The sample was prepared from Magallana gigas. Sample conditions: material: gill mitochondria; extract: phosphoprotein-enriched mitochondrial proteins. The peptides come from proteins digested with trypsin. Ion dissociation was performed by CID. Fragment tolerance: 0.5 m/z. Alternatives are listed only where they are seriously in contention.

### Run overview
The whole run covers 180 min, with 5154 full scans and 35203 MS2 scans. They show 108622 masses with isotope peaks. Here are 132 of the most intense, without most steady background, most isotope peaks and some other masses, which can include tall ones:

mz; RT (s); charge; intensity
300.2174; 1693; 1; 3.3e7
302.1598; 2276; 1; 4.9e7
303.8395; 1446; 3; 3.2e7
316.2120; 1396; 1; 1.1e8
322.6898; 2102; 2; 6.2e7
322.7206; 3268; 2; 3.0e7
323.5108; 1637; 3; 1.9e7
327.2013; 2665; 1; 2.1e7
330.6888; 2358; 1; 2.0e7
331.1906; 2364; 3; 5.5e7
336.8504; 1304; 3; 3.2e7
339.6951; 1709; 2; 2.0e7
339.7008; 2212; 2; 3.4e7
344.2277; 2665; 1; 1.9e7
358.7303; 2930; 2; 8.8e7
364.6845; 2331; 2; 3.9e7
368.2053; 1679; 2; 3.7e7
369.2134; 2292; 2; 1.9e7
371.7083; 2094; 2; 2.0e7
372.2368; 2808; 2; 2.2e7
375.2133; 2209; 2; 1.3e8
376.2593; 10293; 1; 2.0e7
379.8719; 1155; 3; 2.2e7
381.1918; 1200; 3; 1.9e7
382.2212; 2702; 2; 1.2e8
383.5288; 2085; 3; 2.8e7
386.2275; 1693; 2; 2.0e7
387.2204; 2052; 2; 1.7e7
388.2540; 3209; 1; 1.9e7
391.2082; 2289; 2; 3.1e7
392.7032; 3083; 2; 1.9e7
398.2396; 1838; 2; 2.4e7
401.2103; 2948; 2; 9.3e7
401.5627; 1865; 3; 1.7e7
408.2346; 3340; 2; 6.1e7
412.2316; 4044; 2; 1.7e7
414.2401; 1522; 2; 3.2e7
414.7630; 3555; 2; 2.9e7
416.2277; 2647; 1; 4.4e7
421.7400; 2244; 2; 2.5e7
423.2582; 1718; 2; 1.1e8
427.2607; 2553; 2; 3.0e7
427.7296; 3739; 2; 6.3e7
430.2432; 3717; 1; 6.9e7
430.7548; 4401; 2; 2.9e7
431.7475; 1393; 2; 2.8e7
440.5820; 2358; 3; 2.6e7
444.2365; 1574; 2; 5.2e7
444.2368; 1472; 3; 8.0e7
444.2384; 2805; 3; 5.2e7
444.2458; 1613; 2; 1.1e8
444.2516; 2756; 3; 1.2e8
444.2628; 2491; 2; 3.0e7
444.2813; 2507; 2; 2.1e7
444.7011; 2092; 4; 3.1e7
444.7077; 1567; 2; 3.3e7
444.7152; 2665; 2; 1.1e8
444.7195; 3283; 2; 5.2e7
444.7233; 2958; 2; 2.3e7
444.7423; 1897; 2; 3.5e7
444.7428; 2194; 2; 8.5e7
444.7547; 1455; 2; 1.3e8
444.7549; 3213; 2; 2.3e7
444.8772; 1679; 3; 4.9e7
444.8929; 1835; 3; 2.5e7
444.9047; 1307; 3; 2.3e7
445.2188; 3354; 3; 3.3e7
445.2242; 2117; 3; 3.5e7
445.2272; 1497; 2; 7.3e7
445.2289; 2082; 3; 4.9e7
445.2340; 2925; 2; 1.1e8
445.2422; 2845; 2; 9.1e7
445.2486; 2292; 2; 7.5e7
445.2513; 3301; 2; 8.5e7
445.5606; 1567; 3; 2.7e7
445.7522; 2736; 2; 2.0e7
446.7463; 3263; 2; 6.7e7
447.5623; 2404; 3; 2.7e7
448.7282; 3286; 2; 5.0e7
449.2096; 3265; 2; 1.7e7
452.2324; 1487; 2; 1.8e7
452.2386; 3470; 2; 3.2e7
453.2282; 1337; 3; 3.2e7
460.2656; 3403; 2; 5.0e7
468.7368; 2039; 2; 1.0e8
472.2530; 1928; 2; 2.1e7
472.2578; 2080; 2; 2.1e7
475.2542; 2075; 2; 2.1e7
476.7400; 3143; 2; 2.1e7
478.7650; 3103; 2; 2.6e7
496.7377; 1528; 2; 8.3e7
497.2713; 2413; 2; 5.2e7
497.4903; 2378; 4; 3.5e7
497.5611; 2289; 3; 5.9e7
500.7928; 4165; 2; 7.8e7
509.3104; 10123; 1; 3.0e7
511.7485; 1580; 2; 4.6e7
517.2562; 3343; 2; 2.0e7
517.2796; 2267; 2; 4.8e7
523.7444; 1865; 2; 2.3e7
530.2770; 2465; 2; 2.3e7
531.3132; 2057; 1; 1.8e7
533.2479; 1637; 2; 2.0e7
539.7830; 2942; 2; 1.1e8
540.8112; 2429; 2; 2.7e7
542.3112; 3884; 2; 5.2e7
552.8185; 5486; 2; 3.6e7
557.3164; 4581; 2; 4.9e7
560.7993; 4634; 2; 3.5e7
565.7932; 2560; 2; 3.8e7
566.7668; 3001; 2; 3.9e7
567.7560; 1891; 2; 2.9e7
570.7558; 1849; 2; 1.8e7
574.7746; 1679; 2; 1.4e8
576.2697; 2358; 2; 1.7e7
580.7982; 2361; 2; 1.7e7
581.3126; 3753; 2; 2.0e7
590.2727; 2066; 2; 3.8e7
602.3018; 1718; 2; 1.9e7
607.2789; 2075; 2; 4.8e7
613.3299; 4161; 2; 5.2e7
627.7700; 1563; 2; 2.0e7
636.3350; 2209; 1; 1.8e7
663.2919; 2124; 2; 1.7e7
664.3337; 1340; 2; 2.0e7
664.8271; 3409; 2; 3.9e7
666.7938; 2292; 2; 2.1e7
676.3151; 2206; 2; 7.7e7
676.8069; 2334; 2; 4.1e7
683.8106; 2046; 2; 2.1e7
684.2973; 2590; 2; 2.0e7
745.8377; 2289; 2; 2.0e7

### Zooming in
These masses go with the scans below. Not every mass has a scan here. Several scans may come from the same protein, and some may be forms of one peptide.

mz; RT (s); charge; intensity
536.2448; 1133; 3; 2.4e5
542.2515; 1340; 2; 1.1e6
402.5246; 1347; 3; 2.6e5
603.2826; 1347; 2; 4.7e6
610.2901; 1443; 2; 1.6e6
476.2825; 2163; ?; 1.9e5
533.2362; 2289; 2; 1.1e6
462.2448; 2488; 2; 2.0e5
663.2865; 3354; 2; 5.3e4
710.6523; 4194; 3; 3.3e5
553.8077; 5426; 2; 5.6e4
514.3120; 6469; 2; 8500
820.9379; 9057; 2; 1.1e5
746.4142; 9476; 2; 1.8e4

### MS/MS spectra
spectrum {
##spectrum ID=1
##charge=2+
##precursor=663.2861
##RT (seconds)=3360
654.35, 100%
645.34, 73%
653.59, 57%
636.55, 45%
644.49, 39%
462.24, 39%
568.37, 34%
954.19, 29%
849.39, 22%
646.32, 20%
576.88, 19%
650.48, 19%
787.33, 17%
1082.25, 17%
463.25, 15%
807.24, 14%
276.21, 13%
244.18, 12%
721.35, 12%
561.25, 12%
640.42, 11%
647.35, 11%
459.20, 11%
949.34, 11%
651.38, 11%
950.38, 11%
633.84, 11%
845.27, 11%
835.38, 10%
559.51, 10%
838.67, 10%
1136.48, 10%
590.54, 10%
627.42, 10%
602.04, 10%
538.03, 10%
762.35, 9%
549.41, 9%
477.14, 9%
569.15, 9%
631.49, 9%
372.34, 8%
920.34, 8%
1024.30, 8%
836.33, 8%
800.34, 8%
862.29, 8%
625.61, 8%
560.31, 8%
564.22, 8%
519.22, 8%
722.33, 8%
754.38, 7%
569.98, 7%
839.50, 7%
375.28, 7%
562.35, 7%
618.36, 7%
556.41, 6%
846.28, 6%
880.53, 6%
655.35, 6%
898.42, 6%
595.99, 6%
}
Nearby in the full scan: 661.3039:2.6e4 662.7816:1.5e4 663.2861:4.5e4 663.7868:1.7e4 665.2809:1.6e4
Possible peptides:
* [Acetyl]-M[Oxidation]DTASDGAFQPK, 99%
From: peptidyl-tRNA hydrolase (CGI_10003857, K1QII7, Magallana gigas)
Peak labels: 244.18: y2+, 372.34: y3+, 519.22: y4+, 647.35: y6+, 762.35: y7+, 849.39: y8+, 920.34: y9+, 1136.48: y11+, 477.14: b4+, 564.22: b5+, 807.24: b8+, 954.19: b9+, 1082.25: b10+, 459.20: b4-H2O+, 654.35: precursor-H2O++

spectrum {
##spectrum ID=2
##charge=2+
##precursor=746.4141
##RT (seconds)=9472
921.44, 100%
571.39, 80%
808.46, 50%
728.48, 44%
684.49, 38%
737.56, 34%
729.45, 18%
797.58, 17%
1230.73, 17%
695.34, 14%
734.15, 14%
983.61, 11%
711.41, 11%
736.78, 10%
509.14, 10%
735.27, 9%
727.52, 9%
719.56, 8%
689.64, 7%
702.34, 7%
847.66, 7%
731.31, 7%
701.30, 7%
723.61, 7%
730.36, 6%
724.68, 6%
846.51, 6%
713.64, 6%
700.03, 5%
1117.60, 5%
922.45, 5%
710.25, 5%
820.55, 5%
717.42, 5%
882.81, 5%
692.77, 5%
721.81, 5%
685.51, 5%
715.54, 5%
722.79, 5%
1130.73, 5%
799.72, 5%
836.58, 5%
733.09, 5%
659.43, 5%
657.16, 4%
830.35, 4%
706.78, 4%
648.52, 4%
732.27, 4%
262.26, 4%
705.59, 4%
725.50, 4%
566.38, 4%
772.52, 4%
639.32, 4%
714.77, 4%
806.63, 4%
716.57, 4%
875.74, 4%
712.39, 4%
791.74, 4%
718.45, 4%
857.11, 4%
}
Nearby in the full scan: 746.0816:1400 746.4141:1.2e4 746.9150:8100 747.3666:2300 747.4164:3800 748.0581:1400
Possible peptides:
* [Acetyl]-ATFFGEILPVISR, 99%
From: Proteasome assembly chaperone 1 (CGI_10017278, K1RF91, Magallana gigas)
Peak labels: 262.26: y2+, 571.39: y5+, 684.49: y6+, 797.58: y7+, 983.61: y9+, 1130.73: y10+, 509.14: b4+, 566.38: b5+, 695.34: b6+, 808.46: b7+, 921.44: b8+, 1117.60: b10+, 1230.73: b11+, 737.56: precursor-H2O++, 685.51: y6+ iso1, 922.45: b8+ iso1

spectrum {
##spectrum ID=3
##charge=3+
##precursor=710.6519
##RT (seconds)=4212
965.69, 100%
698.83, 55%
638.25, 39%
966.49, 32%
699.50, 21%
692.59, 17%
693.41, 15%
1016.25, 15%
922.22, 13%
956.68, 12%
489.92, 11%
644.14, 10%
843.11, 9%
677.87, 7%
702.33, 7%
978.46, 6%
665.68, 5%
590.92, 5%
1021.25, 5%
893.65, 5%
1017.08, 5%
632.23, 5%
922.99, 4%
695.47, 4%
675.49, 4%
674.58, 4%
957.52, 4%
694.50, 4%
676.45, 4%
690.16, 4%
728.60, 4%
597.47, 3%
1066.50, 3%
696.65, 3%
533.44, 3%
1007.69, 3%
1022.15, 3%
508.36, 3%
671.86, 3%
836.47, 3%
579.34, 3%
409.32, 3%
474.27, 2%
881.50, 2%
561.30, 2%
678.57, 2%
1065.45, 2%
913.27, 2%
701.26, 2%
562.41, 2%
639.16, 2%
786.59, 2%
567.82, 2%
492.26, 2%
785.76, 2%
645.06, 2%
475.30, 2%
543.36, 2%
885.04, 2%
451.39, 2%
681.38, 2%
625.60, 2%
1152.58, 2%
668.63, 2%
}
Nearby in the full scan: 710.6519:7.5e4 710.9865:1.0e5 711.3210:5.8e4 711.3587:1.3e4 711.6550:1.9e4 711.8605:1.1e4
Possible peptides:
* VTSGTNDFDKSPWC[Carbamidomethyl]TETGK, 99%
From: Tetraspanin (A0A8W8KQ10, Magallana gigas)
Peak labels: 695.47: y6+, 881.50: y7+, 978.46: y8+, 489.92: y8++, 597.47: y10++, 728.60: y12++, 843.11: y14++, 893.65: y15++, 922.22: y16++, 965.69: y17++, 644.14: y17+++, 1016.25: y18++, 675.49: b7+, 1152.58: b11+, 956.68: y17-H2O++, 638.25: y17-H2O+++

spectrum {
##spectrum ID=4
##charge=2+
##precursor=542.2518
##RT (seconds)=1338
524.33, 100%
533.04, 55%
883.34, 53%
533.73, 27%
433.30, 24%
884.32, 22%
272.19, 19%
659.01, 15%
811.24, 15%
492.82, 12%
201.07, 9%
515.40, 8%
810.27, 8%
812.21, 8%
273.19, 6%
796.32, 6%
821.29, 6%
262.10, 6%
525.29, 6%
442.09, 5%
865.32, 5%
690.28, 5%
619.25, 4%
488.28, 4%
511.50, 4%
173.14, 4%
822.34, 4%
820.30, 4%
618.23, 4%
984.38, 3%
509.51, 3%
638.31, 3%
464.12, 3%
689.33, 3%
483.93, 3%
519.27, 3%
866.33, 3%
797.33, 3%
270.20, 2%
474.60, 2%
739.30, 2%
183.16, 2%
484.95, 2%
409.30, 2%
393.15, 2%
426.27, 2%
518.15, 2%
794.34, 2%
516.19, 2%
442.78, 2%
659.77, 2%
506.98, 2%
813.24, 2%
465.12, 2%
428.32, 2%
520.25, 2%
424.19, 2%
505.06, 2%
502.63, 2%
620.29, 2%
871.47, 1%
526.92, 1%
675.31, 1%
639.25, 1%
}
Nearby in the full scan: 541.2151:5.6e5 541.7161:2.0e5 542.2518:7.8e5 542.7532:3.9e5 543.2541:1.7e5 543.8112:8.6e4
Possible peptides:
* VTSGTNDFDK, 99%
From: Tetraspanin (A0A8W8KQ10, Magallana gigas)
Peak labels: 262.10: y2+, 409.30: y3+, 524.33: y4+, 638.31: y5+, 739.30: y6+, 796.32: y7+, 883.34: y8+, 984.38: y9+, 492.82: y9++, 201.07: b2+, 675.31: b7+, 822.34: b8+, 865.32: y8-H2O+, 433.30: y8-H2O++, 183.16: b2-H2O+, 270.20: b3-H2O+, 173.14: a2+, 533.04: precursor-H2O++, 525.29: y4+ iso1, 639.25: y5+ iso1, 797.33: y7+ iso1, 884.32: y8+ iso1

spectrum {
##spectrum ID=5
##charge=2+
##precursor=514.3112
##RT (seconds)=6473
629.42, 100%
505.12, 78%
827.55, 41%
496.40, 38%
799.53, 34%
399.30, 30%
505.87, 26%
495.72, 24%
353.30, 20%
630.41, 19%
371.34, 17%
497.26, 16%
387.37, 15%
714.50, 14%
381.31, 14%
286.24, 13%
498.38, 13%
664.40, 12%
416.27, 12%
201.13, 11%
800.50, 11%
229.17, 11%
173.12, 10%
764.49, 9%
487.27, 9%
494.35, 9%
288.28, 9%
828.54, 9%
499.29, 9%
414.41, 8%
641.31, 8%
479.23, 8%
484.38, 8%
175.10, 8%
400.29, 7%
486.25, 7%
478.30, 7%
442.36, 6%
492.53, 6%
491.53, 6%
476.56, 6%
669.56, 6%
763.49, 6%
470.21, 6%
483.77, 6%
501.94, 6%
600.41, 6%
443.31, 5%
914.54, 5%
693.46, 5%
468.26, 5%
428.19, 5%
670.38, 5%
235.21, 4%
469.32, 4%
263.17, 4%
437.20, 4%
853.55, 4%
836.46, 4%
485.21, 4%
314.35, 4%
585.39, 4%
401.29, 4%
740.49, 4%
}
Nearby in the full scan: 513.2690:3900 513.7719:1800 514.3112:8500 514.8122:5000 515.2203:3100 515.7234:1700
Possible peptides:
* LDGLIEVLR, 99%
From: Major facilitator superfamily (MFS) profile domain-containing protein (A0A8W8NNV0, Magallana gigas)
Peak labels: 175.10: y1+, 288.28: y2+, 387.37: y3+, 629.42: y5+, 799.53: y7+, 914.54: y8+, 229.17: b2+, 286.24: b3+, 399.30: b4+, 641.31: b6+, 740.49: b7+, 853.55: b8+, 381.31: b4-H2O+, 494.35: b5-H2O+, 201.13: a2+, 484.38: a5+, 505.12: precursor-H2O++, 630.41: y5+ iso1, 800.50: y7+ iso1

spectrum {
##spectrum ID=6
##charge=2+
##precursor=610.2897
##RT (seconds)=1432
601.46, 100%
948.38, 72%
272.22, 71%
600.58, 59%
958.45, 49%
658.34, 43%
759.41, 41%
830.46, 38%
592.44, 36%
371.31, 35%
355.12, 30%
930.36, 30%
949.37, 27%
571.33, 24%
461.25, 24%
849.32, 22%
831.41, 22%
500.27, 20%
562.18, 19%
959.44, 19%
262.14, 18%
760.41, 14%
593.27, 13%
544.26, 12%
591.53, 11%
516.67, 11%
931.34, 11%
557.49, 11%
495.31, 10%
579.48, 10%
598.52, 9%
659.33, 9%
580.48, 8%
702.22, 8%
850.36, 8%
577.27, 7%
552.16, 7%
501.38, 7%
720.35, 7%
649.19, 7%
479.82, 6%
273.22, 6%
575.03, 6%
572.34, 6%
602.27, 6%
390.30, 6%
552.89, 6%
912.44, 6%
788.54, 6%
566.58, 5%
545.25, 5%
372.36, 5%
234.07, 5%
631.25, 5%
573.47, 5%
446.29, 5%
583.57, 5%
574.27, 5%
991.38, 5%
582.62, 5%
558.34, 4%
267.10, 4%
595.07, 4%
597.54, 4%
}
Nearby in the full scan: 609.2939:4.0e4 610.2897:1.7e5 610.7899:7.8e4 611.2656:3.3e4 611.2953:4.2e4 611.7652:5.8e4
Possible peptides:
* SC[Propionamide]QATSAEVPR, 90%
From: Tetraspanin (A0A8W8KQ10, Magallana gigas)
Peak labels: 272.22: y2+, 371.31: y3+, 500.27: y4+, 571.33: y5+, 658.34: y6+, 759.41: y7+, 830.46: y8+, 958.45: y9+, 479.82: y9++, 262.14: b2+, 390.30: b3+, 461.25: b4+, 562.18: b5+, 649.19: b6+, 720.35: b7+, 849.32: b8+, 948.38: b9+, 544.26: b5-H2O+, 631.25: b6-H2O+, 702.22: b7-H2O+, 930.36: b9-H2O+, 234.07: a2+, 601.46: precursor-H2O++, 372.36: y3+ iso1, 501.38: y4+ iso1, 572.34: y5+ iso1, 659.33: y6+ iso1, 760.41: y7+ iso1, 831.41: y8+ iso1, 850.36: b8+ iso1, 949.37: b9+ iso1, 959.44: y9+ iso1

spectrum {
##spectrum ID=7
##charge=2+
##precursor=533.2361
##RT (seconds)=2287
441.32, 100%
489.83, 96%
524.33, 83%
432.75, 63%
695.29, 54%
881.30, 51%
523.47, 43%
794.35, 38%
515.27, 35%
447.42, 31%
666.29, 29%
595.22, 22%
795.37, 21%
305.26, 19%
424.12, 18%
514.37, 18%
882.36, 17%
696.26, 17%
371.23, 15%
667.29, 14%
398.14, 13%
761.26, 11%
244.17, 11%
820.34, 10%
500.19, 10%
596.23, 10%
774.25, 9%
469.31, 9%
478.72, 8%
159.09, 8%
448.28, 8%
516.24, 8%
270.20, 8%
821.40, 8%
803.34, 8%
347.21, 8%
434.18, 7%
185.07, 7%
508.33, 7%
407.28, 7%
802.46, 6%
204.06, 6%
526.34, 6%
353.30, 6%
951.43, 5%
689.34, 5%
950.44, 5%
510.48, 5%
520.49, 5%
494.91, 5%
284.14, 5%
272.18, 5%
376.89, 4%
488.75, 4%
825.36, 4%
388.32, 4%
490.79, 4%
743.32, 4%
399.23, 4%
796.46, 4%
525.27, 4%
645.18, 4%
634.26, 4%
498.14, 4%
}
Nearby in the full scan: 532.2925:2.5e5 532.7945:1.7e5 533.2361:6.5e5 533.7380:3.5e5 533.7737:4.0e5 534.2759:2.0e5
Compared with scan 3, this peptide measures about 1064.48 Da lighter. The peaks in common include that scan's y6+, y7+ and y8++.
Possible peptides:
* SPWC[Carbamidomethyl]TETGK, 99%
From: Tetraspanin (A0A8W8KQ10, Magallana gigas)
Peak labels: 204.06: y2+, 305.26: y3+, 434.18: y4+, 695.29: y6+, 881.30: y7+, 441.32: y7++, 489.83: y8++, 185.07: b2+, 371.23: b3+, 761.26: b6+, 353.30: b3-H2O+, 743.32: b6-H2O+, 524.33: precursor-H2O++, 159.09: imm(W), 696.26: y6+ iso1, 882.36: y7+ iso1

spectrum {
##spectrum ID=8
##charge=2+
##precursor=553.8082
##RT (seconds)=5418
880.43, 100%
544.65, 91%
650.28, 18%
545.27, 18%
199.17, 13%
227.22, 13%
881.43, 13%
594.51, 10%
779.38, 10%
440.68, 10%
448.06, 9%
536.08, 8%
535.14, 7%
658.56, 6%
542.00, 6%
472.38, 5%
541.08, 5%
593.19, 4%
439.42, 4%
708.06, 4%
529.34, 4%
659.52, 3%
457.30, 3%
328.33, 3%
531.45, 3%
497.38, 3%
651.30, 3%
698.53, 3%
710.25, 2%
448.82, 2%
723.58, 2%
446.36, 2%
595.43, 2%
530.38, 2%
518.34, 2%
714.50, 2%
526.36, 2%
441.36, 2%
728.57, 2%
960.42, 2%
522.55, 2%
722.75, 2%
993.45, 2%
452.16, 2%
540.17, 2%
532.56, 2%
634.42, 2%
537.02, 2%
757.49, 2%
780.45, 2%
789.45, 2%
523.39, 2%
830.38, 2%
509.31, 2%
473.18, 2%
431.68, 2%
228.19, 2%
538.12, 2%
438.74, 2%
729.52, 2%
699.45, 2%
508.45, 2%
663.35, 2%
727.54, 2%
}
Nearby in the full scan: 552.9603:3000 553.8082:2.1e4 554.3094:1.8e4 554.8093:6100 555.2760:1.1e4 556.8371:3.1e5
Possible peptides:
* LITEGFDLAK, 99%
From: T-complex protein 1 subunit zeta (CGI_10004395, K1PXN5, Magallana gigas)
Peak labels: 446.36: y4+, 650.28: y6+, 779.38: y7+, 880.43: y8+, 440.68: y8++, 993.45: y9+, 227.22: b2+, 328.33: b3+, 457.30: b4+, 960.42: b9+, 199.17: a2+, 544.65: precursor-H2O++, 651.30: y6+ iso1, 780.45: y7+ iso1, 881.43: y8+ iso1

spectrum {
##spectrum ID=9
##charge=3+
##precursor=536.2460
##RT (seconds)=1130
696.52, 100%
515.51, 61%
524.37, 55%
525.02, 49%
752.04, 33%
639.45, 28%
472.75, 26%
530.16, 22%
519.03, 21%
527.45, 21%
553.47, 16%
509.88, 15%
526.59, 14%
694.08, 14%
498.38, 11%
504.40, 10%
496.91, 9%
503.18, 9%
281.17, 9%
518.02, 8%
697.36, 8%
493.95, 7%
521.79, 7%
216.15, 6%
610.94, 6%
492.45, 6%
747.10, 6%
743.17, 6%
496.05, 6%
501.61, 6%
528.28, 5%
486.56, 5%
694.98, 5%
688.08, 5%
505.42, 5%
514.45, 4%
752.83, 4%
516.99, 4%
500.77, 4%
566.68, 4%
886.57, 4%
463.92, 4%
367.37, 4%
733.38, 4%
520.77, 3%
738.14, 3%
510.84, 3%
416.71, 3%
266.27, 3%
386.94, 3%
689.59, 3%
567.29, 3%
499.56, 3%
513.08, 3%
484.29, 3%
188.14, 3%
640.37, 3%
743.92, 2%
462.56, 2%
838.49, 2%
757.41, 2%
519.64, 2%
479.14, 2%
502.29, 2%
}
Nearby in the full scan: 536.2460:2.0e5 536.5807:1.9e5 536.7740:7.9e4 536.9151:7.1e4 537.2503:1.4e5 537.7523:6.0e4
Possible peptides:
* NTNGDLC[Carbamidomethyl]VSDNNKR, 99%
From: Tripartite motif-containing protein 2 (A0A8W8IM49, Magallana gigas)
Peak labels: 733.38: y6+, 416.71: y7++, 496.91: y8++, 553.47: y9++, 610.94: y10++, 639.45: y11++, 696.52: y12++, 498.38: y13+++, 216.15: b2+, 502.29: b5+, 188.14: a2+

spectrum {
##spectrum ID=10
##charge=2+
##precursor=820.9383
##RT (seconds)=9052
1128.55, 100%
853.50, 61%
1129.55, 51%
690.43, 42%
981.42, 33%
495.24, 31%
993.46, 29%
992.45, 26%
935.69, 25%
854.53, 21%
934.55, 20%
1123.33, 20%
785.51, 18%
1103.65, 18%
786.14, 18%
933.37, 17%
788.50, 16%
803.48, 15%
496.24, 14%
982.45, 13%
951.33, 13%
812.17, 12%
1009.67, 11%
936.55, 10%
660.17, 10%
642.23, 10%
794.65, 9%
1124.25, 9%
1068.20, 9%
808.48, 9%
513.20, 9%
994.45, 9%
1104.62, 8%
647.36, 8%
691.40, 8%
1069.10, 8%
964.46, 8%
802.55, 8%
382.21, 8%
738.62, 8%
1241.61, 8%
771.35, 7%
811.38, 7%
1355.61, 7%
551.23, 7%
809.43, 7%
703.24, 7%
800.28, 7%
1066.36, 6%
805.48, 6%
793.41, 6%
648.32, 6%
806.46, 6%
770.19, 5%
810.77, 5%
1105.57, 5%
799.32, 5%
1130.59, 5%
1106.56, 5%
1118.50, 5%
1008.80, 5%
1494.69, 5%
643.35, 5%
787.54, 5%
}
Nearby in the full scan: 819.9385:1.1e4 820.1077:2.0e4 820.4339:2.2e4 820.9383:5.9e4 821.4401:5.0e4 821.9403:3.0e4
Possible peptides:
* EGVNIFQYPAYLVK, 99%
From: Tripartite motif-containing protein 2 (A0A8W8IM49, Magallana gigas)
Peak labels: 690.43: y6+, 853.50: y7+, 981.42: y8+, 1128.55: y9+, 1241.61: y10+, 1355.61: y11+, 513.20: b5+, 660.17: b6+, 788.50: b7+, 951.33: b8+, 964.46: y8-NH3+, 382.21: b4-H2O+, 495.24: b5-H2O+, 642.23: b6-H2O+, 770.19: b7-H2O+, 771.35: b7-NH3+, 933.37: b8-H2O+, 812.17: precursor-H2O++, 691.40: y6+ iso1, 854.53: y7+ iso1, 982.45: y8+ iso1, 1129.55: y9+ iso1

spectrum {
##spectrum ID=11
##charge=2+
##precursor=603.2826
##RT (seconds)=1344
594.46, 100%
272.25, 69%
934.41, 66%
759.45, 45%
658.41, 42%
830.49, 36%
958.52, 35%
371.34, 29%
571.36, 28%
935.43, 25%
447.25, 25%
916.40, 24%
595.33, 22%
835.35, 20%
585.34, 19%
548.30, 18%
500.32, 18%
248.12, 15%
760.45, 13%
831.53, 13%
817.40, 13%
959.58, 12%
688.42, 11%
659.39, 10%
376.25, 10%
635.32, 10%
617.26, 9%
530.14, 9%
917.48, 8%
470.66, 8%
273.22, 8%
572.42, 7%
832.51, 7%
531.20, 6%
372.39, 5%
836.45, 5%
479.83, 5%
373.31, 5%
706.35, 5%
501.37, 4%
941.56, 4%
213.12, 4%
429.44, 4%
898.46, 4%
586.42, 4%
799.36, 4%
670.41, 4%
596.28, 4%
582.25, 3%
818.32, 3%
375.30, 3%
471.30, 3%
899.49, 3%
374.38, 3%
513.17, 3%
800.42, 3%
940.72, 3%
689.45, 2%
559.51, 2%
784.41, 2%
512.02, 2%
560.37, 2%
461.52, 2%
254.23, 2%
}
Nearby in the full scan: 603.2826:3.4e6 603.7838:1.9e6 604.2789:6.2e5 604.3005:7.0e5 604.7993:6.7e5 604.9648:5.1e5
Against scan 6, this peptide measures about 14.01 Da lighter. Recurring here: that scan's y3+, y4+, y5+, y6+, y7+, y8+, y9+ and y9++. Moved by the same mass: scan 6's b2+ to 248.12, b3+ to 376.25, b4+ to 447.25, b5+ to 548.30, b6+ to 635.32.
Possible peptides:
* SC[Carbamidomethyl]QATSAEVPR, 99%
From: Tetraspanin (A0A8W8KQ10, Magallana gigas)
Peak labels: 272.25: y2+, 371.34: y3+, 500.32: y4+, 571.36: y5+, 658.41: y6+, 759.45: y7+, 830.49: y8+, 958.52: y9+, 479.83: y9++, 248.12: b2+, 376.25: b3+, 447.25: b4+, 548.30: b5+, 635.32: b6+, 706.35: b7+, 835.35: b8+, 934.41: b9+, 254.23: y2-H2O+, 941.56: y9-NH3+, 617.26: b6-H2O+, 817.40: b8-H2O+, 916.40: b9-H2O+, 594.46: precursor-H2O++, 372.39: y3+ iso1, 501.37: y4+ iso1, 572.42: y5+ iso1, 659.39: y6+ iso1, 760.45: y7+ iso1, 831.53: y8+ iso1, 836.45: b8+ iso1, 935.43: b9+ iso1, 959.58: y9+ iso1

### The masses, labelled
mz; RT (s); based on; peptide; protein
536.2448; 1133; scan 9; NTNGDLC[Carbamidomethyl]VSDNNKR; Tripartite motif-containing protein 2 (A0A8W8IM49)
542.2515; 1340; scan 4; VTSGTNDFDK; Tetraspanin (A0A8W8KQ10)
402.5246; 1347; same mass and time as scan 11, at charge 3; SC[Carbamidomethyl]QATSAEVPR; Tetraspanin (A0A8W8KQ10)
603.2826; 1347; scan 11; SC[Carbamidomethyl]QATSAEVPR; Tetraspanin (A0A8W8KQ10)
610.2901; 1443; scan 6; SC[Propionamide]QATSAEVPR; Tetraspanin (A0A8W8KQ10)
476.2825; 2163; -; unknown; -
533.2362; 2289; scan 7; SPWC[Carbamidomethyl]TETGK; Tetraspanin (A0A8W8KQ10)
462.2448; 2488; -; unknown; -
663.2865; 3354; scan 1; [Acetyl]-M[Oxidation]DTASDGAFQPK; peptidyl-tRNA hydrolase (K1QII7)
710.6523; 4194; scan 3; VTSGTNDFDKSPWC[Carbamidomethyl]TETGK; Tetraspanin (A0A8W8KQ10)
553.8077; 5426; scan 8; LITEGFDLAK; T-complex protein 1 subunit zeta (K1PXN5)
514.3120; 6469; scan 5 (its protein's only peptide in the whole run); LDGLIEVLR; Major facilitator superfamily (MFS) profile domain-containing protein (A0A8W8NNV0) (rests on one peptide)
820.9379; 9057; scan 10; EGVNIFQYPAYLVK; Tripartite motif-containing protein 2 (A0A8W8IM49)
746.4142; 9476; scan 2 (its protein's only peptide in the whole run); [Acetyl]-ATFFGEILPVISR; Proteasome assembly chaperone 1 (K1RF91) (rests on one peptide)

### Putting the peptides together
- Scans 3, 4, 6, 7 and 11: 4 peptides of Tetraspanin (A0A8W8KQ10, Magallana gigas). These scans cover residues 171-200 of its 275 residues.
- Scans 9 and 10: 2 peptides of Tripartite motif-containing protein 2 (A0A8W8IM49, Magallana gigas). These scans cover residues 160-187 of its 294 residues.